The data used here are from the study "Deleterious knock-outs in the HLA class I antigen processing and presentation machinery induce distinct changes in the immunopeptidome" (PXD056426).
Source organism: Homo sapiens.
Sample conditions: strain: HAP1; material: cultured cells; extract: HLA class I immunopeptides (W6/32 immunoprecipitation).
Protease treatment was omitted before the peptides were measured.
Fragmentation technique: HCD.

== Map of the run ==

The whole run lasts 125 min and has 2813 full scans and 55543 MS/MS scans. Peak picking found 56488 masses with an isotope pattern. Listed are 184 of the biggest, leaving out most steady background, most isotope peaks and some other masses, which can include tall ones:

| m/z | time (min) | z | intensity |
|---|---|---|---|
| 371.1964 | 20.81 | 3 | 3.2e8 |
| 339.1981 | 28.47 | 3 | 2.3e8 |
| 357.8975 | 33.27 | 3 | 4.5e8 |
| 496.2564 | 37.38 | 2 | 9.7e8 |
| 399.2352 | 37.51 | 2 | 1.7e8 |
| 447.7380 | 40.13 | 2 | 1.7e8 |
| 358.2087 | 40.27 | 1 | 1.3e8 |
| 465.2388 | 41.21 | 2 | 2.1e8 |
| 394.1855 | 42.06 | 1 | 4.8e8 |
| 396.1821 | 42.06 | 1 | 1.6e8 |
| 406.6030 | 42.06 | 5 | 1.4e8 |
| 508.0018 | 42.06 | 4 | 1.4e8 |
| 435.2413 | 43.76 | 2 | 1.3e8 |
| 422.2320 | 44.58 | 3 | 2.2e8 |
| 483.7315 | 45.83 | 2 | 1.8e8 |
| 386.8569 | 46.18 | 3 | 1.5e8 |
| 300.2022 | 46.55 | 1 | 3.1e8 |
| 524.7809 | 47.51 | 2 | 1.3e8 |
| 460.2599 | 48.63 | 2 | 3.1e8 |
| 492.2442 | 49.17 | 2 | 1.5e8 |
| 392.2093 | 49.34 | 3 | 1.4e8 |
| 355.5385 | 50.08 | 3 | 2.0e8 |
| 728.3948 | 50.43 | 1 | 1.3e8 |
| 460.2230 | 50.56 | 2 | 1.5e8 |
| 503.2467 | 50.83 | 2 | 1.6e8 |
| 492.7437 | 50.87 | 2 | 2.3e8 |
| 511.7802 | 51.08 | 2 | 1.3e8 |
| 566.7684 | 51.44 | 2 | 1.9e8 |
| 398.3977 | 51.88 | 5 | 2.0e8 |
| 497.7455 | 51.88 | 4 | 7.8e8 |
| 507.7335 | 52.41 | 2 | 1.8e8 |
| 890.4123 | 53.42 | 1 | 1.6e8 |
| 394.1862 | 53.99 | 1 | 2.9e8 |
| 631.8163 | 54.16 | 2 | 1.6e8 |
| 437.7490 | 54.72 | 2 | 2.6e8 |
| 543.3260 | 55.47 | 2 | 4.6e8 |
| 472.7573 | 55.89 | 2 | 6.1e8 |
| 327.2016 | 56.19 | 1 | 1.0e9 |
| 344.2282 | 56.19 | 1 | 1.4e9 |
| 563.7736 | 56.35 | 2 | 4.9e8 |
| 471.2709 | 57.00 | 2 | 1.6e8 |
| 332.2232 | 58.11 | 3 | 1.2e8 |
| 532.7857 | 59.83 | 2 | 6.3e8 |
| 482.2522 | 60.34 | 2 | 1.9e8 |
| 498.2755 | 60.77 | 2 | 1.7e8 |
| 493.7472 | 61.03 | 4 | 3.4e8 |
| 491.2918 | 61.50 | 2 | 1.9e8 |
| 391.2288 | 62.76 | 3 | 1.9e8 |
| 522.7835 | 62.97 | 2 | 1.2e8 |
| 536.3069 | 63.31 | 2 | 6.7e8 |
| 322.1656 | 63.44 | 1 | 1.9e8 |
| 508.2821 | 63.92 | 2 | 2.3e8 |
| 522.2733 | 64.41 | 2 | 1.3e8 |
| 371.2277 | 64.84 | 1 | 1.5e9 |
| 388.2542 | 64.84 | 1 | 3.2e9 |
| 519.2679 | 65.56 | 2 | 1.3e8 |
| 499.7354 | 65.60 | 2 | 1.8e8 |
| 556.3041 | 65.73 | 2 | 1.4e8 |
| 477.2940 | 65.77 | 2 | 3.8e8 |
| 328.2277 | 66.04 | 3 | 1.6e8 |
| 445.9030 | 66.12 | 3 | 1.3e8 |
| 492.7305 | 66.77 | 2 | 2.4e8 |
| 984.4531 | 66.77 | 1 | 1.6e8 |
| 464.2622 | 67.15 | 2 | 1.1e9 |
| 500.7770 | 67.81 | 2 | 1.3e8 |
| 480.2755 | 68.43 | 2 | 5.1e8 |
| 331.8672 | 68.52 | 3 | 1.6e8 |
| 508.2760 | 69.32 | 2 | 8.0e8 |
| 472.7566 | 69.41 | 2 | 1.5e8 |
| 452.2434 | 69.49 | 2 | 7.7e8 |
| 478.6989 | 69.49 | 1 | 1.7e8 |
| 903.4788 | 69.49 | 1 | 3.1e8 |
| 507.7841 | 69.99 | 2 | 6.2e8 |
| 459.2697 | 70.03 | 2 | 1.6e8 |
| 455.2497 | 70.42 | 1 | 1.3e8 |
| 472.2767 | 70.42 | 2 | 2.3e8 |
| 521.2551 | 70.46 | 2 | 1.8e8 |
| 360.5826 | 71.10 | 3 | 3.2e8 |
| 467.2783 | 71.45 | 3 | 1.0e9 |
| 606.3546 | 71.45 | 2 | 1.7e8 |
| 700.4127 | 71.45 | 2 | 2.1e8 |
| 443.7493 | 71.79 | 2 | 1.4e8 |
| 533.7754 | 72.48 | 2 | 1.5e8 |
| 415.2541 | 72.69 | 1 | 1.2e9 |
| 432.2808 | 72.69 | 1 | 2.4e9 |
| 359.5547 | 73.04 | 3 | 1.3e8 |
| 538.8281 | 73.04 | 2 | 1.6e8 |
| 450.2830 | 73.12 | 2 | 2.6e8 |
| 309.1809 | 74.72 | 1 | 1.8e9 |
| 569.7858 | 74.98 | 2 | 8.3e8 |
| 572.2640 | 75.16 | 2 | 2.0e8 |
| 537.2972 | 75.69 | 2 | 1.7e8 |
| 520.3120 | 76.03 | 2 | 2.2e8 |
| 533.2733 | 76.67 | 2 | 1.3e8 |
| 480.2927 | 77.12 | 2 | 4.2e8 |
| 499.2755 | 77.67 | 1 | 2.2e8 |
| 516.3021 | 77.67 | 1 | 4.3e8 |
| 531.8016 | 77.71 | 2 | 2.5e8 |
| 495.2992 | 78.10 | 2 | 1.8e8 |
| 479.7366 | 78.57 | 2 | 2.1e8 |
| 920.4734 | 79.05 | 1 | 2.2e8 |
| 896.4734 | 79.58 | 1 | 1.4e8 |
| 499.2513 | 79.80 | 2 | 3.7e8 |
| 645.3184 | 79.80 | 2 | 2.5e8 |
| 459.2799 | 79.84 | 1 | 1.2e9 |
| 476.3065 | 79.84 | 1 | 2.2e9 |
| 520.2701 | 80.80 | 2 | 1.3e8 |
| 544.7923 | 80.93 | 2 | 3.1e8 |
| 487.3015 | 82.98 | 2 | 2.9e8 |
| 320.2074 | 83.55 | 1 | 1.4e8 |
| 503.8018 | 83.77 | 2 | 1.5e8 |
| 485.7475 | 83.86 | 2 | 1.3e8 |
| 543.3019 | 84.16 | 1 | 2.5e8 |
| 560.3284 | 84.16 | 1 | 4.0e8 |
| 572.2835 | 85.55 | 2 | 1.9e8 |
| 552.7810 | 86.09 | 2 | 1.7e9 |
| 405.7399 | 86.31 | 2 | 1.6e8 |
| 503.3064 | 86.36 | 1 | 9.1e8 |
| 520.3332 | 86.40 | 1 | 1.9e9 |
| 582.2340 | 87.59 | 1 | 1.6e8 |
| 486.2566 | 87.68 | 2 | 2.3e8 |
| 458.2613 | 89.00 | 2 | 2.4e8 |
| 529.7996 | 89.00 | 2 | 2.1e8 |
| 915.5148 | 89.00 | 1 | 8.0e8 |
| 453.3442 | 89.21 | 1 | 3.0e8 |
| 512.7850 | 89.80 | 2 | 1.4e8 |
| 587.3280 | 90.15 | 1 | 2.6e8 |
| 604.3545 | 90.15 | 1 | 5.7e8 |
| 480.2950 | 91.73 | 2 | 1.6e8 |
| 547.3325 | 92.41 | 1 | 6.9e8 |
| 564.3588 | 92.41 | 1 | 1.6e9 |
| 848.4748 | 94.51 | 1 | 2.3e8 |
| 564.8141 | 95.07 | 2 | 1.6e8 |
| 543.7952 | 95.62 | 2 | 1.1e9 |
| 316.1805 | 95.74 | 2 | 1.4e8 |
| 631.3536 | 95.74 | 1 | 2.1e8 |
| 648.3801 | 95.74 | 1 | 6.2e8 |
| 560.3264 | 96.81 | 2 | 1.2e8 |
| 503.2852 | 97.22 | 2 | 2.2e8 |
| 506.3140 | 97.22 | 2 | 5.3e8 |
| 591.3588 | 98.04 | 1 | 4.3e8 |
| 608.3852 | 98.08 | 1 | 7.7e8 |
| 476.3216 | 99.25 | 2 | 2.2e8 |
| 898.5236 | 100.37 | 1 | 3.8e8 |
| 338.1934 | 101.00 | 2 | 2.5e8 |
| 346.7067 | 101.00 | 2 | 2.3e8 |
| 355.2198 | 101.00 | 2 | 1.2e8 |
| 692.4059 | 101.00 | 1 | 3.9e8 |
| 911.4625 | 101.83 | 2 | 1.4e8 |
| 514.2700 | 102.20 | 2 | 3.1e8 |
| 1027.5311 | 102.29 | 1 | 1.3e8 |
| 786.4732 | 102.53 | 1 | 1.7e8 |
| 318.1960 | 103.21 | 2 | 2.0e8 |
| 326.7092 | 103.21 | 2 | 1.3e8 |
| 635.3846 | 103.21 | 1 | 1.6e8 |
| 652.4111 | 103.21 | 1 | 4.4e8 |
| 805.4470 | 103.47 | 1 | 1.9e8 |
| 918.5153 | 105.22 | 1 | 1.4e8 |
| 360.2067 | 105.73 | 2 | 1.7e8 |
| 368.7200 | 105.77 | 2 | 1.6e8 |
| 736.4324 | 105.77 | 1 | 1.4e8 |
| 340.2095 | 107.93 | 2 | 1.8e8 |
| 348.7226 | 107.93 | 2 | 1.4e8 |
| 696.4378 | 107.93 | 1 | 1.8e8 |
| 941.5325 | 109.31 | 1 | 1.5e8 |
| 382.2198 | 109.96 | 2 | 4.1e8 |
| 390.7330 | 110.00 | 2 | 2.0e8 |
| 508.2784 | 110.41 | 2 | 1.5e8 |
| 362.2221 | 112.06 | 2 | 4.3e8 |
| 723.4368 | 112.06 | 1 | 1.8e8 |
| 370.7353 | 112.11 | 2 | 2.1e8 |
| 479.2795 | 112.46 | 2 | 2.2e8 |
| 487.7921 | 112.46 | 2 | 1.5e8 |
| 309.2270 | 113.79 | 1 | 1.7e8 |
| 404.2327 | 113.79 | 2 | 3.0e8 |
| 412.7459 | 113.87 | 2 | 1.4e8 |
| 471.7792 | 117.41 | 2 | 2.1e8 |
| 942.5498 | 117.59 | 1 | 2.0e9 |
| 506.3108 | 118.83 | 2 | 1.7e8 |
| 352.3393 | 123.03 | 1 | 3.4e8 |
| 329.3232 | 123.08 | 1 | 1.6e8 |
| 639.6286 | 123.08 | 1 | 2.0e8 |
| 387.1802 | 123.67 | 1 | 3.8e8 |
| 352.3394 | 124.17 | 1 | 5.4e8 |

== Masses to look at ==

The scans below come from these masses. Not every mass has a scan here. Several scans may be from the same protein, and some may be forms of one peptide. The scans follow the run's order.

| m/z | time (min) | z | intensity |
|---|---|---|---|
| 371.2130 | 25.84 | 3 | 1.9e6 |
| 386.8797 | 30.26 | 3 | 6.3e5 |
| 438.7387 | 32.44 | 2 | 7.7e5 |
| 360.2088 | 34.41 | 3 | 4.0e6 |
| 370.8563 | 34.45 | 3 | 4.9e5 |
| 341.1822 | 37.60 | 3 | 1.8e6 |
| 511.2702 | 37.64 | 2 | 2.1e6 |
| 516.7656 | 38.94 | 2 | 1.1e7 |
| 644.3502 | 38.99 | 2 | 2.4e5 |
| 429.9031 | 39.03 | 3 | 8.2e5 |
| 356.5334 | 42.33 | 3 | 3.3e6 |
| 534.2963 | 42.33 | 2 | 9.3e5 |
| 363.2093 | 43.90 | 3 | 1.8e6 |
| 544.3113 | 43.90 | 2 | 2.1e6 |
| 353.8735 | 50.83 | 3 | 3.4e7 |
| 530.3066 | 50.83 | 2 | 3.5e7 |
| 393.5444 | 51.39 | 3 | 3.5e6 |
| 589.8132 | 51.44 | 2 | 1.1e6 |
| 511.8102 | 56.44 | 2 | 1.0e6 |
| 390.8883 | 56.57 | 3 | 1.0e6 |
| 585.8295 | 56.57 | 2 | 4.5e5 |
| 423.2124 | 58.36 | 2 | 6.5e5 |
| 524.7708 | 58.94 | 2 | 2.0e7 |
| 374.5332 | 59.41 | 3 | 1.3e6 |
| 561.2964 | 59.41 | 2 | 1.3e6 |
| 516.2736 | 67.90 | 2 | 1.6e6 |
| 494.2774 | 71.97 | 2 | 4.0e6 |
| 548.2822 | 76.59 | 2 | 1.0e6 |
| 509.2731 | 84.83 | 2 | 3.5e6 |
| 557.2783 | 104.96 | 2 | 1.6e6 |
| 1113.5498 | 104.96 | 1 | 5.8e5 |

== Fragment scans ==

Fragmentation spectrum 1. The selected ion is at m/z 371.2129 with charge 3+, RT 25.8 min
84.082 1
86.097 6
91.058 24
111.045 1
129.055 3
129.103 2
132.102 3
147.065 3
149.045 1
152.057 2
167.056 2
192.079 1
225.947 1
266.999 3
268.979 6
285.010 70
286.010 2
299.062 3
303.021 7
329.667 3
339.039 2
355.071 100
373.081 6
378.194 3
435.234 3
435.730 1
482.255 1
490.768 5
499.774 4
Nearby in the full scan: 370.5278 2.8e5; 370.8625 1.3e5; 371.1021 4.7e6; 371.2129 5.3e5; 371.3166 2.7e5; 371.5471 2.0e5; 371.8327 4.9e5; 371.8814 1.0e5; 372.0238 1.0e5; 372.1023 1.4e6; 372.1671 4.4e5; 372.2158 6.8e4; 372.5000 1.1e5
Annotation: immonium K-NH3 at 84.082; immonium L/I at 86.097; y1 at 132.102; b5^2+ at 329.667; b6^2+ at 378.194; b8-NH3^2+ at 482.255; b8^2+ at 490.768
Proposed sequence: REESRPPKL
ID confidence: 0.90
Protein: Histone-lysine N-methyltransferase 2C (KMT2C, Q8NEZ4)

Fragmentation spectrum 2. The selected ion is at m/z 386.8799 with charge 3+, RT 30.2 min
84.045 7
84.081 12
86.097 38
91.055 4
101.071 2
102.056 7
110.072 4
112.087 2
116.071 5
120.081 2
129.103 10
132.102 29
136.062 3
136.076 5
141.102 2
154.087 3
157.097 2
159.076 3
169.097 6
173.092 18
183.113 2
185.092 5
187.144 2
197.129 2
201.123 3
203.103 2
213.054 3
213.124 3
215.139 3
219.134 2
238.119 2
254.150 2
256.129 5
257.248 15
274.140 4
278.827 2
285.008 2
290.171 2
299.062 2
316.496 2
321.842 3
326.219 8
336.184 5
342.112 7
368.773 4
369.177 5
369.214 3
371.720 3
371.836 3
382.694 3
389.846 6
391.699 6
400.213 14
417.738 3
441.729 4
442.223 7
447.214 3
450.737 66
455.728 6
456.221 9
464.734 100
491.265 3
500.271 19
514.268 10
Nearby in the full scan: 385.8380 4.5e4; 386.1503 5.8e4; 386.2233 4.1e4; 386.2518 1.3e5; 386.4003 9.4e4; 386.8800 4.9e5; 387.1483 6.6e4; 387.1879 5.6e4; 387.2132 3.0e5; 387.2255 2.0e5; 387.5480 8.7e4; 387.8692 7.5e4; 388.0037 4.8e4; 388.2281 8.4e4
Annotation: immonium E-H2O at 84.045; immonium L/I at 86.097; a1 at 101.071; immonium E at 102.056; immonium R-NH3 at 112.087; y1 at 132.102; b5^2+ at 336.184; b6-NH3^2+ at 391.699; b6^2+ at 400.213; b7-H2O^2+ at 455.728; b7-NH3^2+ at 456.221; b7^2+ at 464.734; b8^2+ at 514.268
Proposed sequence: QERRTQEVL
ID confidence: 0.95
Protein: A-kinase anchor protein 12 (AKAP12, Q02952)

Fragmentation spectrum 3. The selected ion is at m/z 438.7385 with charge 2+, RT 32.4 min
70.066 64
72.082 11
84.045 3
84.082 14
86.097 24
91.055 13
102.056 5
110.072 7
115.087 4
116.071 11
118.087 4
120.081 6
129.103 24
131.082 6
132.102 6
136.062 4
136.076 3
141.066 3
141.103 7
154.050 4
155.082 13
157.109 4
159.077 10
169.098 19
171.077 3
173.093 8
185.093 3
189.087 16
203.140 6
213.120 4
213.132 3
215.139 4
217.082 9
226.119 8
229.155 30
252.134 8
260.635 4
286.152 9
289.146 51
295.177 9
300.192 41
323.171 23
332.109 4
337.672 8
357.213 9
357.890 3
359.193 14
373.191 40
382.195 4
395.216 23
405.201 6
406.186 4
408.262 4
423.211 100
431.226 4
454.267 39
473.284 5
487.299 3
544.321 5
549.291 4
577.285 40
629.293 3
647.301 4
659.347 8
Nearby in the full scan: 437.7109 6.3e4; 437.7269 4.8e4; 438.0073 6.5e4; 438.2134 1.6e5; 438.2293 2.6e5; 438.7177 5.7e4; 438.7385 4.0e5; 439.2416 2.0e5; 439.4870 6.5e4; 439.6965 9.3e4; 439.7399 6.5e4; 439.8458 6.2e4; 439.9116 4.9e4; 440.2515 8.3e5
Annotation: immonium P at 70.066; immonium E-H2O at 84.045; immonium L/I at 86.097; immonium E at 102.056; immonium H at 110.072; y1 at 132.102; internal PA-CO at 141.103; internal PG at 155.082; internal PA at 169.098; y2 at 203.140; internal GPA at 226.119; internal PGP at 252.134; b4^2+ at 260.635; b2 at 286.152; b5^2+ at 289.146; y3 at 300.192; internal PGPA at 323.171; b6^2+ at 337.672; y4 at 357.213; b7^2+ at 373.191; a3 at 395.216; b3-H2O at 405.201; b3-NH3 at 406.186; b3 at 423.211; y5 at 454.267; a5 at 549.291; b5 at 577.285
Proposed sequence: REHPGPAL
ID confidence: 0.99
Protein: Cadherin-24 (CDH24, Q86UP0)
Apparently also in the isolation window: SEDAGGARL, 2+, precursor 438.22. Ions: b2 at 217.082; b3 at 332.109; y5 at 473.284; y6 at 544.321; y7 at 659.347

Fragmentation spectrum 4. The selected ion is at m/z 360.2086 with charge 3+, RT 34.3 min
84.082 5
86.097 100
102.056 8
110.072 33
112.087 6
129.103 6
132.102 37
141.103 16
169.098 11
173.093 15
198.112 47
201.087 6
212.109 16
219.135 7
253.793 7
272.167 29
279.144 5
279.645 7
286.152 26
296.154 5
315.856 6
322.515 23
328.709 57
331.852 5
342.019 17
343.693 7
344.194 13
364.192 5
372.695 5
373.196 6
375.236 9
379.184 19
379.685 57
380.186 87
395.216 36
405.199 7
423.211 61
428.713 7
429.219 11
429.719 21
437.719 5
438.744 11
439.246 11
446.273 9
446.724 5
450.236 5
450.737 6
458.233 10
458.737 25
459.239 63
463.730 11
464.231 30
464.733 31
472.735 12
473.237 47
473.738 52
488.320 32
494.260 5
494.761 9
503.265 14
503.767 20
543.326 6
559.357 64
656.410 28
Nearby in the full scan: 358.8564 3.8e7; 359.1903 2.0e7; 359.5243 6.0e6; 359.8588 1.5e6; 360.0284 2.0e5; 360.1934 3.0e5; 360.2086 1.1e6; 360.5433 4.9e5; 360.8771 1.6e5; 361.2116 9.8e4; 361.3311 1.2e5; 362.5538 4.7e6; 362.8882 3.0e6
Annotation: immonium L/I at 86.097; immonium E at 102.056; immonium H at 110.072; immonium R-NH3 at 112.087; y1 at 132.102; b3^2+ at 212.109; y2 at 219.135; b2 at 286.152; b5^2+ at 296.154; y6^2+ at 328.709; b6-H2O^2+ at 343.693; y3 at 375.236; a3 at 395.216; b3-H2O at 405.199; b3 at 423.211; y4 at 488.320; y5 at 559.357; y6 at 656.410
Proposed sequence: REHPALRSL
ID confidence: 0.99
Protein: Catechol O-methyltransferase domain-containing protein 1 (COMTD1, Q86VU5)

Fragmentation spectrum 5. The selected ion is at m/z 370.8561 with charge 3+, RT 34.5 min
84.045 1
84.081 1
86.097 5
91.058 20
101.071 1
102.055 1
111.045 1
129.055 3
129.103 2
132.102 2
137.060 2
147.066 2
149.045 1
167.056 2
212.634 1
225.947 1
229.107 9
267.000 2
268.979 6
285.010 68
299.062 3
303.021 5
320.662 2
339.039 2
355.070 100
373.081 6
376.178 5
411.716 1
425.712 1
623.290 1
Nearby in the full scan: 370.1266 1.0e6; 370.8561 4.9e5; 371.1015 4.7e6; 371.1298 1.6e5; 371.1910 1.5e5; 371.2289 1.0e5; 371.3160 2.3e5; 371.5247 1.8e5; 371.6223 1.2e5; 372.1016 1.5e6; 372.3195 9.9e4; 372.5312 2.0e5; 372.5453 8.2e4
Annotation: immonium E-H2O at 84.045; immonium L/I at 86.097; immonium Q at 101.071; immonium E at 102.055; y1 at 132.102; b6^2+ at 376.178; b7^2+ at 425.712; b5 at 623.290
Proposed sequence: AEERHQVEI
ID confidence: 0.90
Protein: Dynein regulatory complex subunit 4 (GAS8, O95995)

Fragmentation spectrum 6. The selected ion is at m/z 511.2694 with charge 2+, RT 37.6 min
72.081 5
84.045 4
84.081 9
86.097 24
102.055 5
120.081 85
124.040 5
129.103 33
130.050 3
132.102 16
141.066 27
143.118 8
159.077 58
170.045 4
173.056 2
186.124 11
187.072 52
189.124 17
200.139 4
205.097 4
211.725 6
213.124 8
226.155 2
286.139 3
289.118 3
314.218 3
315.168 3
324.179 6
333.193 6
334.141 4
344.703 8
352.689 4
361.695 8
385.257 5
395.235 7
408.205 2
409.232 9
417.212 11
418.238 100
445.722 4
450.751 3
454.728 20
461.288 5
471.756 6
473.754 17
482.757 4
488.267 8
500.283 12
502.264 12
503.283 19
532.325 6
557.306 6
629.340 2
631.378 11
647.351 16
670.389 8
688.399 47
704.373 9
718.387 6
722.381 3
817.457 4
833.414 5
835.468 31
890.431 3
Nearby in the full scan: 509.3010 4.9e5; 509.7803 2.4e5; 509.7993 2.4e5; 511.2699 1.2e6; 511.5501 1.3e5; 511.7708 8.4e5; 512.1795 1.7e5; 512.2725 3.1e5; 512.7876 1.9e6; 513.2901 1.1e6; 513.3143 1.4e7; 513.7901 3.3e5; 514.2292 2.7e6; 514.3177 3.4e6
Annotation: immonium E-H2O at 84.045; immonium K-NH3 at 84.081; immonium L/I at 86.097; immonium E at 102.055; immonium F at 120.081; y1 at 132.102; a2 at 159.077; internal DG at 173.056; internal GK at 186.124; b2 at 187.072; y2 at 189.124; internal KA at 200.139; internal FG at 205.097; y3-H2O at 286.139; internal GKK at 314.218; internal KAD at 315.168; b6^2+ at 324.179; internal FGK at 333.193; b3 at 334.141; y7^2+ at 344.703; internal GKKA at 385.257; b8-H2O^2+ at 408.205; y8-H2O^2+ at 409.232; b8^2+ at 417.212; y8^2+ at 418.238; b9^2+ at 445.722; internal FGKK at 461.288; y9-H2O^2+ at 473.754; y9^2+ at 482.757; parent-H2O^2+ at 502.264; y5 at 503.283; b6-H2O at 629.340; y6 at 631.378; b6 at 647.351; y7-H2O at 670.389; y7 at 688.399; b7 at 718.387; y8-H2O at 817.457; b8 at 833.414; y8 at 835.468; b9 at 890.431
Proposed sequence: GEFGKKADGL
ID confidence: 0.99
Protein: ER membrane protein complex subunit 1 (EMC1, Q8N766)

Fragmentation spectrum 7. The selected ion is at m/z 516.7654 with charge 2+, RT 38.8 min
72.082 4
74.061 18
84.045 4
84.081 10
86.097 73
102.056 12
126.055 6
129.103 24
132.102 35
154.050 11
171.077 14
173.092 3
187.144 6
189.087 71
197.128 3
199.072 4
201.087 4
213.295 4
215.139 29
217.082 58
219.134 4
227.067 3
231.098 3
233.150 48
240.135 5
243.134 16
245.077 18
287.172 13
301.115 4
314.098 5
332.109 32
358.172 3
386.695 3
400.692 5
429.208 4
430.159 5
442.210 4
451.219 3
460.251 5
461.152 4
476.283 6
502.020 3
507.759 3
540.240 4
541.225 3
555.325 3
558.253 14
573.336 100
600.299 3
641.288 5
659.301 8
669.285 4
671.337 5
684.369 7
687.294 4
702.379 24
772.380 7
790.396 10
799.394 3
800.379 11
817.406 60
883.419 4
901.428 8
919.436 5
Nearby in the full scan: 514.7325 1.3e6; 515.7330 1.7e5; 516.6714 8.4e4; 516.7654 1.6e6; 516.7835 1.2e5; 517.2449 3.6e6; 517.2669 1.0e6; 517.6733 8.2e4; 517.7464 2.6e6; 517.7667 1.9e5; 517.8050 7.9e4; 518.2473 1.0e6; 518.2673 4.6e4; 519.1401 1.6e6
Annotation: immonium T at 74.061; immonium E-H2O at 84.045; immonium K-NH3 at 84.081; immonium L/I at 86.097; immonium E at 102.056; y1 at 132.102; a2 at 215.139; y2 at 233.150; b2 at 243.134; internal NDA at 301.115; internal KND at 358.172; y7-H2O^2+ at 386.695; b7^2+ at 400.692; internal KNDA at 429.208; internal NDAE at 430.159; b8-H2O^2+ at 442.210; b8^2+ at 451.219; parent-H2O^2+ at 507.759; b5 at 600.299; b6 at 671.337; y7-H2O at 772.380; y7 at 790.396; b7 at 800.379; b8-H2O at 883.419; b8 at 901.428; y8 at 919.436
Proposed sequence: IEKNDAETL
ID confidence: 0.99
Protein: Condensin complex subunit 3 (NCAPG, Q9BPX3)
Apparently also in the isolation window: SEDEPTRSL, 2+, precursor 517.24. Ions: b2 at 217.082; y2 at 219.134; b3 at 332.109; b4 at 461.152; y4 at 476.283; y5 at 573.336; y6 at 702.379; y7 at 817.406

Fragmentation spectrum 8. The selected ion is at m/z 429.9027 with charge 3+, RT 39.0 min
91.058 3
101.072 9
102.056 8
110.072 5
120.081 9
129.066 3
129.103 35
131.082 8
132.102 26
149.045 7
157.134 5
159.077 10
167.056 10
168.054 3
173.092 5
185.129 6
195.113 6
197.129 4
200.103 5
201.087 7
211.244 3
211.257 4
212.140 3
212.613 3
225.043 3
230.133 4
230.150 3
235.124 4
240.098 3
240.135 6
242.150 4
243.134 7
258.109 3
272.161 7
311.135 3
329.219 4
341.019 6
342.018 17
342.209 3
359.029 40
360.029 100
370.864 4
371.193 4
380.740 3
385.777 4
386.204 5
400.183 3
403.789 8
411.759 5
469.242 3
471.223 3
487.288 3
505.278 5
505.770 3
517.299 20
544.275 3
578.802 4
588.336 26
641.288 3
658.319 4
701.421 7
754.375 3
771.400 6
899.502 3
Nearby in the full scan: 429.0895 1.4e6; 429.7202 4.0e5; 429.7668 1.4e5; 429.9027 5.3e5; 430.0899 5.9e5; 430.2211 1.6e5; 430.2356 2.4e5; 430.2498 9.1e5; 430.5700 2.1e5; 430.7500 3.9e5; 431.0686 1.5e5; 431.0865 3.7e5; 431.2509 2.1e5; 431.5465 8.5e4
Annotation: immonium Q at 101.072; immonium E at 102.056; y1 at 132.102; a2 at 230.150; b4-H2O^2+ at 235.124; b2-H2O at 240.135; y2-H2O at 243.134; y3-H2O at 371.193; b3 at 386.204; b4-H2O at 469.242; b9-H2O^2+ at 505.278; b9-NH3^2+ at 505.770; y4 at 517.299; b5 at 544.275; b10^2+ at 578.802; b6-NH3 at 641.288; b6 at 658.319; b7-NH3 at 754.375; b7 at 771.400; b8 at 899.502
Proposed sequence: KEQTGNLKQEL
ID confidence: 0.99
Protein: ATP-dependent RNA helicase DDX24 (DDX24, Q9GZR7)

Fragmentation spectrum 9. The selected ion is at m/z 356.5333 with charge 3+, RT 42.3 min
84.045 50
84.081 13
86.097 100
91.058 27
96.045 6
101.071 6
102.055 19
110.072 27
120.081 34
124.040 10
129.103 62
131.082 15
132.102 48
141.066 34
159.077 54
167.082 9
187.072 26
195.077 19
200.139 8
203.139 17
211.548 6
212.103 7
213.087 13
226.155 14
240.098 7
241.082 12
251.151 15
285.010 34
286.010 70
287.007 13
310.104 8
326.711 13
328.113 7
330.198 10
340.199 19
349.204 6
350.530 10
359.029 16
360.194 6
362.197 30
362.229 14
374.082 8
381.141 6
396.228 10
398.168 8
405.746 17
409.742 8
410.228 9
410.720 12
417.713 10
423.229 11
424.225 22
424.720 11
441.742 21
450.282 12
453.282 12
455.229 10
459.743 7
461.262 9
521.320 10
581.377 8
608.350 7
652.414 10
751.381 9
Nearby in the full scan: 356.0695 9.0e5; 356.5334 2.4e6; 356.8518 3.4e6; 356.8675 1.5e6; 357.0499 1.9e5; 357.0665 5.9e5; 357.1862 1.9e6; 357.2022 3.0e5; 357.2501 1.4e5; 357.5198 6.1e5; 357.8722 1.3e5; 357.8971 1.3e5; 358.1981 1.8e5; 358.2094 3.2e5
Annotation: immonium E-H2O at 84.045; immonium K-NH3 at 84.081; immonium L/I at 86.097; a1 at 101.071; immonium E at 102.055; immonium H at 110.072; y1 at 132.102; y2 at 203.139; b2-H2O at 240.098; b2-NH3 at 241.082; y6^2+ at 326.711; b3-NH3 at 328.113; y3 at 340.199; parent-H2O^3+ at 350.530; y7^2+ at 362.229; b4-H2O at 398.168; y8^2+ at 405.746; b8-H2O^2+ at 424.225; b8-NH3^2+ at 424.720; internal AKLH at 450.282; y4 at 453.282; b9-H2O^2+ at 459.743; y9-H2O^2+ at 461.262; y5 at 581.377; y6 at 652.414
Proposed sequence: QESAAKLHAL
ID confidence: 0.99
Protein: HAUS augmin-like complex subunit 7 (HAUS7, Q99871)

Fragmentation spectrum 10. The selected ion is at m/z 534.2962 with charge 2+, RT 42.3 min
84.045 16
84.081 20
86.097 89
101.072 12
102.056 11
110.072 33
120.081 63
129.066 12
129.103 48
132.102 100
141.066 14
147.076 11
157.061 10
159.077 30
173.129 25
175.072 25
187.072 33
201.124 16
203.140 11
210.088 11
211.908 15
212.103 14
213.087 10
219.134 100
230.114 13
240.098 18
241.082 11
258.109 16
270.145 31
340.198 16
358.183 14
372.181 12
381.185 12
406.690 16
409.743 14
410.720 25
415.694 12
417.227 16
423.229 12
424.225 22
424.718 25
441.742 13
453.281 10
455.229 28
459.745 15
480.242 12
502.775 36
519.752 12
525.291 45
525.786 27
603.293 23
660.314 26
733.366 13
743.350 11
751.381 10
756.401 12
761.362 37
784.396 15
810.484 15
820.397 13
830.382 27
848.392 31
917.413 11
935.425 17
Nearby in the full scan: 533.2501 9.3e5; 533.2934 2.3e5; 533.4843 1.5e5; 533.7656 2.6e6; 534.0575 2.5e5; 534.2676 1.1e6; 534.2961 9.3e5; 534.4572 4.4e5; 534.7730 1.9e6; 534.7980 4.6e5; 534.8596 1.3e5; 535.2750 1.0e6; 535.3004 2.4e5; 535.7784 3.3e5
The same neutral mass as scan 9, in a different charge state and at about the same time. The peaks in common include scan 9's y1, y2, y3 and y4.
Annotation: immonium E-H2O at 84.045; immonium K-NH3 at 84.081; immonium L/I at 86.097; a1 at 101.072; immonium E at 102.056; immonium H at 110.072; y1 at 132.102; y2 at 203.140; a2 at 230.114; b2-H2O at 240.098; b2-NH3 at 241.082; b2 at 258.109; y3 at 340.198; b8-H2O^2+ at 424.225; b8-NH3^2+ at 424.718; y4 at 453.281; b9-H2O^2+ at 459.745; parent-H2O^2+ at 525.291; parent-NH3^2+ at 525.786; y8 at 810.484
Proposed sequence: QESAAKLHAL
ID confidence: 0.99
Protein: HAUS augmin-like complex subunit 7 (HAUS7, Q99871)

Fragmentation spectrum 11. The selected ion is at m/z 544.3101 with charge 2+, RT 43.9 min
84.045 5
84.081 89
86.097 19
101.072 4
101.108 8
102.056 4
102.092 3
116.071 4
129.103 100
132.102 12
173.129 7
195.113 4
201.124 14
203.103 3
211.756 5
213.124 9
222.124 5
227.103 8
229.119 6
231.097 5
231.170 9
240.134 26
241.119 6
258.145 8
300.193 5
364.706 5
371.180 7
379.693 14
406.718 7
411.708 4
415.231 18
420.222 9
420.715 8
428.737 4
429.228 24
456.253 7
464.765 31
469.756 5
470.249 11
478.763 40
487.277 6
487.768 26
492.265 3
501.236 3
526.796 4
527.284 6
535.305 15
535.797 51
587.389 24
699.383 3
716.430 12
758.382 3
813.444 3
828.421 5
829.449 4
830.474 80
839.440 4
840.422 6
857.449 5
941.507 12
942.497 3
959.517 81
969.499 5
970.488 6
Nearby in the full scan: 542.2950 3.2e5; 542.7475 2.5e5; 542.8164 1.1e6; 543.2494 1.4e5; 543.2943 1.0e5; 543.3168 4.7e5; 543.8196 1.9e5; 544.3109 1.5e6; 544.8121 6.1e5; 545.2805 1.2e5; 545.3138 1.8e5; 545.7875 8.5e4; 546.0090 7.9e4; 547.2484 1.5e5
Annotation: immonium E-H2O at 84.045; immonium K-NH3 at 84.081; immonium L/I at 86.097; a1 at 101.108; immonium E at 102.056; y1 at 132.102; internal ET-CO at 203.103; internal ET at 231.097; y2 at 231.170; b2-H2O at 240.134; b2-NH3 at 241.119; b2 at 258.145; b6-NH3^2+ at 371.180; b6^2+ at 379.693; b7-H2O^2+ at 420.222; b7-NH3^2+ at 420.715; b7^2+ at 429.228; b8-H2O^2+ at 469.756; b8-NH3^2+ at 470.249; b8^2+ at 478.763; b4 at 501.236; parent-H2O^2+ at 535.305; parent-NH3^2+ at 535.797; y5 at 587.389; y6 at 716.430; b6 at 758.382; y7-NH3 at 813.444; a7 at 829.449; y7 at 830.474; b7-H2O at 839.440; b7-NH3 at 840.422; b7 at 857.449; y8-H2O at 941.507; y8-NH3 at 942.497; y8 at 959.517
Proposed sequence: KENETRVVL
ID confidence: 0.99
Protein: Integrin alpha-IIb (ITGA2B, P08514)

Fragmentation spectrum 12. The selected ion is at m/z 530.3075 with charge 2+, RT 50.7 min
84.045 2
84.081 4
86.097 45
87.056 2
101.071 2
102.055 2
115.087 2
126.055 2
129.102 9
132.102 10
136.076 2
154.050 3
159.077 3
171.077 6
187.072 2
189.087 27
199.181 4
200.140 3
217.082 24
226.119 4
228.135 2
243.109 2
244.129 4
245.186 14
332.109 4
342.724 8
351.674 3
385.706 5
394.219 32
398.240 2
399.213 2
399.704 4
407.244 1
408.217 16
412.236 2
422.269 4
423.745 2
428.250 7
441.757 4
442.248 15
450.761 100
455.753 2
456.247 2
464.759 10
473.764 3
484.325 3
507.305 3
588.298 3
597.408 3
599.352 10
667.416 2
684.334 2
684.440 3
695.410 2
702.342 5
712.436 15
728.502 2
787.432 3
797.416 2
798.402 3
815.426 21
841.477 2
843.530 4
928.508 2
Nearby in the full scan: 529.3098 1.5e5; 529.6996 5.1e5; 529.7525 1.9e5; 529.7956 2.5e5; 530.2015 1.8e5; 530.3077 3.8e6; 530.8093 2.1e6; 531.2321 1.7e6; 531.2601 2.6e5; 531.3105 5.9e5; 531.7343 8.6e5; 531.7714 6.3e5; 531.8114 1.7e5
Annotation: immonium E-H2O at 84.045; immonium K-NH3 at 84.081; immonium L/I at 86.097; immonium N at 87.056; immonium E at 102.055; y1 at 132.102; a2 at 189.087; internal NI-CO at 200.140; b2 at 217.082; internal NI at 228.135; internal DK at 244.129; y2 at 245.186; b3 at 332.109; b6^2+ at 351.674; b7-H2O^2+ at 399.213; b7-NH3^2+ at 399.704; b7^2+ at 408.217; y7^2+ at 422.269; b8-H2O^2+ at 455.753; b8-NH3^2+ at 456.247; b8^2+ at 464.759; internal KKNI at 484.325; b5 at 588.298; b6-H2O at 684.334; b6 at 702.342; y6 at 728.502; a7 at 787.432; b7-H2O at 797.416; b7-NH3 at 798.402; b7 at 815.426; y7 at 843.530; b8 at 928.508
Proposed sequence: SEDKKNIIL
ID confidence: 0.99
Protein: Cofilin-1 (CFL1, P23528)

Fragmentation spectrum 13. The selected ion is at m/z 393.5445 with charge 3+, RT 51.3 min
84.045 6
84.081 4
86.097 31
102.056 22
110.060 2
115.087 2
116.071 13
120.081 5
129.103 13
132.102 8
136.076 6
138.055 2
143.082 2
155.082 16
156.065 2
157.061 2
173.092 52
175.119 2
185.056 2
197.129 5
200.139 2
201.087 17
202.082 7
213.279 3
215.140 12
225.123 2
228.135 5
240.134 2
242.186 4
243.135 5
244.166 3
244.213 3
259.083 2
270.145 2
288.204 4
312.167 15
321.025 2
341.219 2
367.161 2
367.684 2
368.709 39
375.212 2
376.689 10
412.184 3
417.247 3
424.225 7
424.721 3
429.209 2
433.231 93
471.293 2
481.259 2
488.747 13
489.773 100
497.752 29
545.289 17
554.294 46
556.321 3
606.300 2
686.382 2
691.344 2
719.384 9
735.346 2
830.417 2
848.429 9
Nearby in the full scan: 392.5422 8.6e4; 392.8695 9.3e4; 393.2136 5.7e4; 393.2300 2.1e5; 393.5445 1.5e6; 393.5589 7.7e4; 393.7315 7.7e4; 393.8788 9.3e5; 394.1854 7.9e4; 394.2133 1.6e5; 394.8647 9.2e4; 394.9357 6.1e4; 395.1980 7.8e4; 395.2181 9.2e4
Annotation: immonium E-H2O at 84.045; immonium L/I at 86.097; immonium E at 102.056; y1 at 132.102; immonium Y at 136.076; a2 at 173.092; b2 at 201.087; internal EI-CO at 215.140; internal EI-H2O at 225.123; internal EI at 243.135; y2 at 288.204; y5^2+ at 368.709; y3 at 417.247; y6-H2O^2+ at 424.225; y6-NH3^2+ at 424.721; y6^2+ at 433.231; y7-NH3^2+ at 481.259; y7^2+ at 489.773; y8-H2O^2+ at 545.289; y8^2+ at 554.294; y4-NH3 at 556.321; y5-NH3 at 719.384; y6-NH3 at 848.429
Proposed sequence: AEIEYRERL
ID confidence: 0.99
Protein: Proton-coupled zinc antiporter SLC30A9, mitochondrial (SLC30A9, Q6PML9)

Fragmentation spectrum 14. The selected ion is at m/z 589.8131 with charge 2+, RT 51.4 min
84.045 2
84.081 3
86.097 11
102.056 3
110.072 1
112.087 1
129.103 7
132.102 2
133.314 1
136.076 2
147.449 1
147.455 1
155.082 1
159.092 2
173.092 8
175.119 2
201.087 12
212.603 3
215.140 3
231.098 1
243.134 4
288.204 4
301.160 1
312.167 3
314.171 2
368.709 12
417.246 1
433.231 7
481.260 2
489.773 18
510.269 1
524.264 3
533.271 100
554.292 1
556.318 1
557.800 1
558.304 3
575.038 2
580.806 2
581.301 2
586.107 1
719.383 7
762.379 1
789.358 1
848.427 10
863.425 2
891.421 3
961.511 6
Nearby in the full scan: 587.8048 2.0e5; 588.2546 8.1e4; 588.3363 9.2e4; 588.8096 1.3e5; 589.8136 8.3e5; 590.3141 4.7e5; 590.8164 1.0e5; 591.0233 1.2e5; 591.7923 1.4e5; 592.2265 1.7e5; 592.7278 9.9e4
Same neutral mass as scan 13, at another charge and at about the same time. The peaks in common include that scan's b2, y1, y2, y3, y5^2+, y6^2+, y7^2+ and y8^2+.
Annotation: immonium E-H2O at 84.045; immonium L/I at 86.097; immonium E at 102.056; immonium R-NH3 at 112.087; y1 at 132.102; immonium Y at 136.076; a2 at 173.092; b2 at 201.087; internal EI-CO at 215.140; internal EI at 243.134; y2 at 288.204; b3 at 314.171; y5^2+ at 368.709; y3 at 417.246; y6^2+ at 433.231; y7-NH3^2+ at 481.260; y7^2+ at 489.773; b8^2+ at 524.264; y8^2+ at 554.292; y4-NH3 at 556.318; parent-H2O^2+ at 580.806; parent-NH3^2+ at 581.301; y5-NH3 at 719.383; b6 at 762.379; y6-NH3 at 848.427; a7 at 863.425; b7 at 891.421; y7-NH3 at 961.511
Proposed sequence: AEIEYRERL
ID confidence: 0.99
Protein: Proton-coupled zinc antiporter SLC30A9, mitochondrial (SLC30A9, Q6PML9)

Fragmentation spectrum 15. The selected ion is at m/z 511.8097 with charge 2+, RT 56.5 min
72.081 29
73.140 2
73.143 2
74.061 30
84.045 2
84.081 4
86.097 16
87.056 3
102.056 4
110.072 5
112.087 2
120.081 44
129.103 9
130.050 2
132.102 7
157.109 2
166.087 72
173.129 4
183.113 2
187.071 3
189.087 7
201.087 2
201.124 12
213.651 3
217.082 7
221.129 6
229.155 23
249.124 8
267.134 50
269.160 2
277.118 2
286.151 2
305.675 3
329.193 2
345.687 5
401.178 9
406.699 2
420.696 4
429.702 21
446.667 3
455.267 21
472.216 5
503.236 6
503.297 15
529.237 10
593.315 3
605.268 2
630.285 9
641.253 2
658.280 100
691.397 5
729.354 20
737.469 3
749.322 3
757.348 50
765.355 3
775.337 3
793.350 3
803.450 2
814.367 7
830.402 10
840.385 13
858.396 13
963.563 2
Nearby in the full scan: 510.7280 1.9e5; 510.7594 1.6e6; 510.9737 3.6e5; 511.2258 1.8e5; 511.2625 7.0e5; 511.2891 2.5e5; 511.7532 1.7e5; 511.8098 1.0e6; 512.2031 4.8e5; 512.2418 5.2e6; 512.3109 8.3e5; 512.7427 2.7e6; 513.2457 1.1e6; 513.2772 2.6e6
Annotation: immonium E-H2O at 84.045; immonium L/I at 86.097; immonium E at 102.056; immonium R-NH3 at 112.087; y1 at 132.102; y2 at 229.155; b2 at 286.151; b5^2+ at 305.675; parent-NH3^2+ at 503.297; b5-NH3 at 593.315; y7 at 737.469
Proposed sequence: RERPAAIPI
ID confidence: 0.25
Protein: Serine/threonine-protein kinase 38-like (STK38L, Q9Y2H1), if the peptide is right

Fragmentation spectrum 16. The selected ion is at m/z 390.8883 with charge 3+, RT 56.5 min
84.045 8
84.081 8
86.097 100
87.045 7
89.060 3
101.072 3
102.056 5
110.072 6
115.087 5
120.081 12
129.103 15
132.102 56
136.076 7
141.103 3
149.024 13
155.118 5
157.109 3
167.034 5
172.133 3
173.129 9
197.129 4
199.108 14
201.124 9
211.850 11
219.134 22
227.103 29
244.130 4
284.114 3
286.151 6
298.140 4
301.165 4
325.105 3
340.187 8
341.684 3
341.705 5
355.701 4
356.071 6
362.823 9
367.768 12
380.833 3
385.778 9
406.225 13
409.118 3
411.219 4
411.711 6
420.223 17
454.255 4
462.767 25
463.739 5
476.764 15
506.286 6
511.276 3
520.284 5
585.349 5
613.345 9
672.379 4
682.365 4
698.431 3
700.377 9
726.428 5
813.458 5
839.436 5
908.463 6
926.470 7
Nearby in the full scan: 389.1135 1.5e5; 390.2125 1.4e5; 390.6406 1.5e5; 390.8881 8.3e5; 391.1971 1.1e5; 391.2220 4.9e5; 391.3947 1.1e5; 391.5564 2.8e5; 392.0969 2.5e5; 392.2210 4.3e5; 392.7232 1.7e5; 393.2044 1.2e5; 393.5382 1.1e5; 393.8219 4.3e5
Annotation: immonium E-H2O at 84.045; immonium K-NH3 at 84.081; immonium L/I at 86.097; immonium Q at 101.072; immonium E at 102.056; y1 at 132.102; internal PE-CO at 199.108; y2-H2O at 201.124; y2 at 219.134; internal PE at 227.103; b2 at 286.151; internal APE at 298.140; internal PEL at 340.187; b6^2+ at 355.701; b7-H2O^2+ at 411.219; b7-NH3^2+ at 411.711; b7^2+ at 420.223; b8^2+ at 476.764; b9-H2O^2+ at 511.276; b9^2+ at 520.284; a5 at 585.349; b5 at 613.345; b7 at 839.436
Proposed sequence: REKQAPELSL
ID confidence: 0.99
Protein: DNA fragmentation factor subunit alpha (DFFA, O00273)

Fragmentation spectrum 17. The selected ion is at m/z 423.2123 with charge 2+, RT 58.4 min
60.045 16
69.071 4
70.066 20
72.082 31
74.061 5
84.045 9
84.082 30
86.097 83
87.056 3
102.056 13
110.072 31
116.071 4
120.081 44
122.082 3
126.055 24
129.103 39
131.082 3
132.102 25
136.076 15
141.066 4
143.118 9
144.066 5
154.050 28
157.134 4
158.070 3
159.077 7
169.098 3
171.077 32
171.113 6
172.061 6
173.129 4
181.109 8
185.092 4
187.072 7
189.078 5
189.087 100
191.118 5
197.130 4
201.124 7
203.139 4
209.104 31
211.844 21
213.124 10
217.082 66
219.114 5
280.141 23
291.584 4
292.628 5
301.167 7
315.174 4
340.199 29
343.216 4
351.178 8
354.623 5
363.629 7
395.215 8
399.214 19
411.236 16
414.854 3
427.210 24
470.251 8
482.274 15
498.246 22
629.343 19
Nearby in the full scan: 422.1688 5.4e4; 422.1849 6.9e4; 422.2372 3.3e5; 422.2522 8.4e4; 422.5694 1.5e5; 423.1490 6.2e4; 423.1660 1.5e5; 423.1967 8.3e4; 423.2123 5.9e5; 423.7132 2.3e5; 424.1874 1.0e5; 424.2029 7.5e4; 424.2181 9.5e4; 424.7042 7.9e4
Annotation: a1 at 60.045; immonium E-H2O at 84.045; immonium L/I at 86.097; immonium E at 102.056; immonium H at 110.072; immonium F at 120.081; y1 at 132.102; internal AH-CO at 181.109; a2 at 189.087; internal FA-CO at 191.118; y2 at 203.139; internal AH at 209.104; b2 at 217.082; internal FA at 219.114; internal AAH at 280.141; y6^2+ at 315.174; y3 at 340.199; internal AAHA at 351.178; y4 at 411.236; internal FAAH at 427.210; y5 at 482.274; y6 at 629.343
Proposed sequence: SEFAAHAL
ID confidence: 0.99
Protein: Adenosine 3'-phospho 5'-phosphosulfate transporter 1 (SLC35B2, Q8TB61)

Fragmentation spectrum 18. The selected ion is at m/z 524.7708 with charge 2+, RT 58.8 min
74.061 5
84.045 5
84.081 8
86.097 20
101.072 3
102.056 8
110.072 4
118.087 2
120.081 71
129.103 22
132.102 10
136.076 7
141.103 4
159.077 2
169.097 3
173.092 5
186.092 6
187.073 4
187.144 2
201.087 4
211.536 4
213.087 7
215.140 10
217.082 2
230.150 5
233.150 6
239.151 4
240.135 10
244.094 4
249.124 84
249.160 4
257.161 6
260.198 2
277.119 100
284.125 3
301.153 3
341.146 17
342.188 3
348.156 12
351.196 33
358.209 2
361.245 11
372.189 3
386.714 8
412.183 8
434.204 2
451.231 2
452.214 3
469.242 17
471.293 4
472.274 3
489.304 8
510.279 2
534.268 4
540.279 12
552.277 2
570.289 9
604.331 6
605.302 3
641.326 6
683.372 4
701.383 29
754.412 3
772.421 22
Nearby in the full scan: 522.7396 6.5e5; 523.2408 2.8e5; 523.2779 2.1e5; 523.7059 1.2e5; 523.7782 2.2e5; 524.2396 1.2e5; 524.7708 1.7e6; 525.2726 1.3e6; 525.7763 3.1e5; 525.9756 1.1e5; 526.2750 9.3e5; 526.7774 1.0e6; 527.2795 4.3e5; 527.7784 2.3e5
Annotation: immonium T at 74.061; immonium E-H2O at 84.045; immonium K-NH3 at 84.081; immonium L/I at 86.097; immonium Q at 101.072; immonium E at 102.056; immonium F at 120.081; y1 at 132.102; internal AP-CO at 141.103; internal AP at 169.097; internal EA-CO at 173.092; internal EA at 201.087; internal PD at 213.087; y2-H2O at 215.140; internal KT at 230.150; y2 at 233.150; internal DQ at 244.094; a2 at 249.124; internal QK at 257.161; b2 at 277.119; internal APD at 284.125; internal PDQ at 341.146; y6-H2O^2+ at 342.188; b3 at 348.156; y6^2+ at 351.196; internal QKT at 358.209; y3 at 361.245; internal DQK at 372.189; y7^2+ at 386.714; internal APDQ at 412.183; y8^2+ at 451.231; internal PDQK at 469.242; y4-H2O at 471.293; y4-NH3 at 472.274; y4 at 489.304; internal PDQKT at 570.289; y5 at 604.331; y6-H2O at 683.372; y6 at 701.383; y7-H2O at 754.412; y7 at 772.421
Proposed sequence: FEAPDQKTL
ID confidence: 0.99
Protein: Protein PRRC2C (PRRC2C, Q9Y520)

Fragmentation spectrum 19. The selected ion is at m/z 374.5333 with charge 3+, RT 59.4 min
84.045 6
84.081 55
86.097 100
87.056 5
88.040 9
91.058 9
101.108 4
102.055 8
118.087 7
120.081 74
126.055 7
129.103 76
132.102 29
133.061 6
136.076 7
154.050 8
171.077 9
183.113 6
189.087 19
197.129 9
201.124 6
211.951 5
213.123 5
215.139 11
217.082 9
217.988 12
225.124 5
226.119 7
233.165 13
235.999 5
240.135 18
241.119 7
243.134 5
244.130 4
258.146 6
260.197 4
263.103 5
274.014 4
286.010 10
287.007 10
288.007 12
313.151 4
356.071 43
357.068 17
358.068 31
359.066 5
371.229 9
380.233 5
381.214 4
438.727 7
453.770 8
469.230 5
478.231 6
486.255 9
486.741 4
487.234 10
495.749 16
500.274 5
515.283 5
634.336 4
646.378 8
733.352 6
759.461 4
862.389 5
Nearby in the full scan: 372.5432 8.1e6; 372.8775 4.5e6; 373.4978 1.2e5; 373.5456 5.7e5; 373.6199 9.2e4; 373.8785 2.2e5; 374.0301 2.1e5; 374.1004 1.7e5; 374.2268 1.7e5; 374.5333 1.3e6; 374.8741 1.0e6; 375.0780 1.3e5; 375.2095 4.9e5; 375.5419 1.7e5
Annotation: immonium E-H2O at 84.045; immonium K-NH3 at 84.081; immonium L/I at 86.097; immonium N at 87.056; immonium D at 88.040; a1 at 101.108; immonium E at 102.055; immonium F at 120.081; y1 at 132.102; b2-H2O at 240.135; b2-NH3 at 241.119; b2 at 258.146; b3 at 371.229; b6^2+ at 381.214; b7^2+ at 438.727; b4-NH3 at 469.230; b4 at 486.255; b8-H2O^2+ at 486.741; b8-NH3^2+ at 487.234; b8^2+ at 495.749; y6-H2O at 733.352
Proposed sequence: KELDKFDNL
ID confidence: 0.99
Protein: Protein PRRC2C (PRRC2C, Q9Y520)

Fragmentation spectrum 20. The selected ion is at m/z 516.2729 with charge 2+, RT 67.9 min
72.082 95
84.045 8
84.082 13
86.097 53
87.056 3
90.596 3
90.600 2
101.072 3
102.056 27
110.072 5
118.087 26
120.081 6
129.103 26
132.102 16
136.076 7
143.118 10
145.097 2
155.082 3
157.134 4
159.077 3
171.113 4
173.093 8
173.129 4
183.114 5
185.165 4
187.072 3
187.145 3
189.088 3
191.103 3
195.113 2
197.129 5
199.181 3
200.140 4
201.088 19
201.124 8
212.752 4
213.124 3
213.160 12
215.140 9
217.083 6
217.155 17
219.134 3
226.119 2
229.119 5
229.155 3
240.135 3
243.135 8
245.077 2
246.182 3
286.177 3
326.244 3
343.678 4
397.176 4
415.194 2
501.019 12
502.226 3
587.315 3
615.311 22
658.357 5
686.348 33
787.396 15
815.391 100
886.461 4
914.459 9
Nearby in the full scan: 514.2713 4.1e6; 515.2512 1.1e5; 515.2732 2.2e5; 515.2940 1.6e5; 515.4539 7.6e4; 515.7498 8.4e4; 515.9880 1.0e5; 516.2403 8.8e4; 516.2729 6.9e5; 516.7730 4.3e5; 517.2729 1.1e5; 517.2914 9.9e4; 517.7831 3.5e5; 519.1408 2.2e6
Annotation: immonium V at 72.082; immonium E-H2O at 84.045; immonium L/I at 86.097; immonium E at 102.056; y1 at 118.087; internal AE-CO at 173.093; internal SL-CO at 173.129; internal SL-H2O at 183.114; internal ES-CO at 189.088; internal AE at 201.088; internal SL at 201.124; internal ES at 217.083; y2 at 217.155; internal EV at 229.119; b6^2+ at 343.678; b3 at 415.194; b4 at 502.226; a5 at 587.315; b5 at 615.311; a6 at 658.357; b6 at 686.348; a7 at 787.396; b7 at 815.391; a8 at 886.461; b8 at 914.459
Proposed sequence: REESLAEVV
ID confidence: 0.99
Protein: ER membrane protein complex subunit 1 (EMC1, Q8N766)

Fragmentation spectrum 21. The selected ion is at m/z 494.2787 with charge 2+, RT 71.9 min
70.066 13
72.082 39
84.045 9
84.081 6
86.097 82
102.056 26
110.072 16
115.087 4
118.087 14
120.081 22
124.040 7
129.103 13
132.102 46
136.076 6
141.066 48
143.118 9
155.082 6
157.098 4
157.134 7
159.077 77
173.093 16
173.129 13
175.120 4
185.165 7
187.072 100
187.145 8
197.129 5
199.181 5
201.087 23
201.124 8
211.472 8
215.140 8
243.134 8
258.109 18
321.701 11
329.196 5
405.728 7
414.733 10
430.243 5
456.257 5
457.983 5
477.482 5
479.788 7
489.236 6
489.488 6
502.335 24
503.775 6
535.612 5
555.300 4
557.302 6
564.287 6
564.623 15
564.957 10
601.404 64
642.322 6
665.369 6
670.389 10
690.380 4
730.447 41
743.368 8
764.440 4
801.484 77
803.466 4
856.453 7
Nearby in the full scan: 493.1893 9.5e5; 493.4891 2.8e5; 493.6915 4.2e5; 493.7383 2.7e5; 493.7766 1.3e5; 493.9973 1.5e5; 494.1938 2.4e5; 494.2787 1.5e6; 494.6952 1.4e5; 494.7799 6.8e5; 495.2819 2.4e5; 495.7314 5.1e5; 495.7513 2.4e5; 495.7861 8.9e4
Annotation: immonium V at 72.082; immonium E-H2O at 84.045; immonium L/I at 86.097; immonium E at 102.056; y1 at 132.102; a2 at 159.077; internal EA-CO at 173.093; b2 at 187.072; internal TL-CO at 187.145; internal TL-H2O at 197.129; internal EA at 201.087; internal TL at 215.140; b3 at 258.109; internal AEVR at 456.257; y4 at 502.335; y5 at 601.404; b6 at 642.322; y6 at 730.447; b7 at 743.368; y7 at 801.484; b8 at 856.453
Proposed sequence: GEAEVRTLL
ID confidence: 0.99
Protein: WD repeat-containing protein 81 (WDR81, Q562E7)

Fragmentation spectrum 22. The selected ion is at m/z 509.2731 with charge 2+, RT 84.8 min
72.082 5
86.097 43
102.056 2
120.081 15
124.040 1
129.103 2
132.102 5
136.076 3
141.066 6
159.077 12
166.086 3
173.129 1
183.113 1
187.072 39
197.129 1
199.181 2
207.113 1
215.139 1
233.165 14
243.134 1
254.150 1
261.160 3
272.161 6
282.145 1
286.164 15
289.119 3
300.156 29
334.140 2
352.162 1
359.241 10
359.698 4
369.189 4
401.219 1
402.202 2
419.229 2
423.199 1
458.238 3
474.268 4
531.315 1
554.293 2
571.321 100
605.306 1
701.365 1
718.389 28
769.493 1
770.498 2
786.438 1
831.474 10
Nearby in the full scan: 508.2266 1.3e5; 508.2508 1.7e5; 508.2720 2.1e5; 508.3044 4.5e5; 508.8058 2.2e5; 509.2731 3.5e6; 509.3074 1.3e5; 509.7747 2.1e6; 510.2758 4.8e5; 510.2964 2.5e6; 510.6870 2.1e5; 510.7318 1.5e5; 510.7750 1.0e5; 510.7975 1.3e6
Annotation: immonium L/I at 86.097; immonium E at 102.056; immonium F at 120.081; y1 at 132.102; a2 at 159.077; b2 at 187.072; internal EL-CO at 215.139; internal LF-CO at 233.165; internal EL at 243.134; internal LF at 261.160; a3 at 272.161; b3-H2O at 282.145; y5^2+ at 286.164; b3 at 300.156; y3 at 359.241; y6^2+ at 359.698; internal PDR at 369.189; y4 at 474.268; y5-NH3 at 554.293; y5 at 571.321; y6-NH3 at 701.365; y6 at 718.389; y7 at 831.474
Proposed sequence: GELFPDRAL
ID confidence: 0.99
Protein: Regulator of telomere elongation helicase 1 (RTEL1, Q9NZ71)

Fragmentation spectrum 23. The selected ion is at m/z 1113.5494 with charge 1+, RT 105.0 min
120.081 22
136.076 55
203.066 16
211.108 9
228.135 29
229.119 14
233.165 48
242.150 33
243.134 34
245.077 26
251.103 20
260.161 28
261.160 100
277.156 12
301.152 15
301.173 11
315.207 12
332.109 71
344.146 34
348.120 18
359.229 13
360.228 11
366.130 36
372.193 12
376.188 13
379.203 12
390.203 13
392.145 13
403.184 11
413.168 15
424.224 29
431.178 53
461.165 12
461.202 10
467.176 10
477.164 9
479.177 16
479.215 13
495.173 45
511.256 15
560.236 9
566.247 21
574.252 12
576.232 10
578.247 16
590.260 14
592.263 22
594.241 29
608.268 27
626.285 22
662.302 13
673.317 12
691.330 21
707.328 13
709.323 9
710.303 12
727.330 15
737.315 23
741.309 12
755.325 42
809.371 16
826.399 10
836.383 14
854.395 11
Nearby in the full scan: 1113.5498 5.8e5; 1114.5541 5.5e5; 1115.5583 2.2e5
Annotation: immonium F at 120.081; immonium Y at 136.076; a2 at 233.165; y2-H2O at 242.150; y2 at 260.161; b2 at 261.160; internal SDE at 332.109; internal DEV at 344.146; internal YSD-H2O at 348.120; y3 at 359.229; internal YSD at 366.130; b3 at 424.224; internal SDEV at 431.178; internal LYSD at 479.215; internal YSDE at 495.173; b4 at 511.256; b5-H2O at 608.268; b5 at 626.285; a6 at 727.330; b6-H2O at 737.315; b6 at 755.325; a7 at 826.399; b7-H2O at 836.383; b7 at 854.395
Proposed sequence: FLYSDEVQI
ID confidence: 0.99
Protein: BTB/POZ domain-containing protein 2 (BTBD2, Q9BX70) (or a close relative)

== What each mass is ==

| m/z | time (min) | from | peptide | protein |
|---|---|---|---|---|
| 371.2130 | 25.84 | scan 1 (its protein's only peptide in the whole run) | REESRPPKL | KMT2C (rests on one peptide) |
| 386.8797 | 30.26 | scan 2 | QERRTQEVL | AKAP12 |
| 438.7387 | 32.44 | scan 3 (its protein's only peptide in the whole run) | REHPGPAL | CDH24 (rests on one peptide) |
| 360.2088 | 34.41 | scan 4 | REHPALRSL | COMTD1 |
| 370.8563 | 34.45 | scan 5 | AEERHQVEI | GAS8 |
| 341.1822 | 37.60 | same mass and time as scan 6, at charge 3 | GEFGKKADGL | EMC1 |
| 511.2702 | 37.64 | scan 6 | GEFGKKADGL | EMC1 |
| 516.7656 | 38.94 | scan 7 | IEKNDAETL | NCAPG |
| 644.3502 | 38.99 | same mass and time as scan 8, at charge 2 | KEQTGNLKQEL | DDX24 |
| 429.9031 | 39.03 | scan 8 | KEQTGNLKQEL | DDX24 |
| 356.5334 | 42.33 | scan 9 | QESAAKLHAL | HAUS7 |
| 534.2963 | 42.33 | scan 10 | QESAAKLHAL | HAUS7 |
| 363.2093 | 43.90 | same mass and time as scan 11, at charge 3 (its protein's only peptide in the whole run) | KENETRVVL | ITGA2B (rests on one peptide) |
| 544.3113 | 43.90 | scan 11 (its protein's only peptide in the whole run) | KENETRVVL | ITGA2B (rests on one peptide) |
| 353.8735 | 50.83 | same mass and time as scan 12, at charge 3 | SEDKKNIIL | CFL1 |
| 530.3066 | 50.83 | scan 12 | SEDKKNIIL | CFL1 |
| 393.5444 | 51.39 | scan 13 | AEIEYRERL | SLC30A9 |
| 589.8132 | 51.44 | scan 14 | AEIEYRERL | SLC30A9 |
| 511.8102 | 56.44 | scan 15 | RERPAAIPI (only a guess) | STK38L, if the peptide is right |
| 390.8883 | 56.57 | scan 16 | REKQAPELSL | DFFA |
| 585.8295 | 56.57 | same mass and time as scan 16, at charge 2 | REKQAPELSL | DFFA |
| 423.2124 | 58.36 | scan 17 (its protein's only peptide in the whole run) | SEFAAHAL | SLC35B2 (rests on one peptide) |
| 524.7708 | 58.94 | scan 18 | FEAPDQKTL | PRRC2C |
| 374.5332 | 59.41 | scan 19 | KELDKFDNL | PRRC2C |
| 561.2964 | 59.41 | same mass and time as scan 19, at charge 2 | KELDKFDNL | PRRC2C |
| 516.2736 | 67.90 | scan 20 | REESLAEVV | EMC1 |
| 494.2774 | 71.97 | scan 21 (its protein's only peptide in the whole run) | GEAEVRTLL | WDR81 (rests on one peptide) |
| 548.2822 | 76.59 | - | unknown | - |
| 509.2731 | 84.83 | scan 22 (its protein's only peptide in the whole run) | GELFPDRAL | RTEL1 (rests on one peptide) |
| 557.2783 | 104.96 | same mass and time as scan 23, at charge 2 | FLYSDEVQI | BTBD2 (or a close relative) |
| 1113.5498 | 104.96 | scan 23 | FLYSDEVQI | BTBD2 (or a close relative) |

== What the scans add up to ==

- Scans 6 and 20: 2 peptides of ER membrane protein complex subunit 1 (EMC1, Q8N766). These scans cover residues 445-453 and 471-480 of its 993 residues.
- Scans 18 and 19: 2 peptides of Protein PRRC2C (PRRC2C, Q9Y520). These scans cover residues 303-311 and 896-904 of its 2896 residues.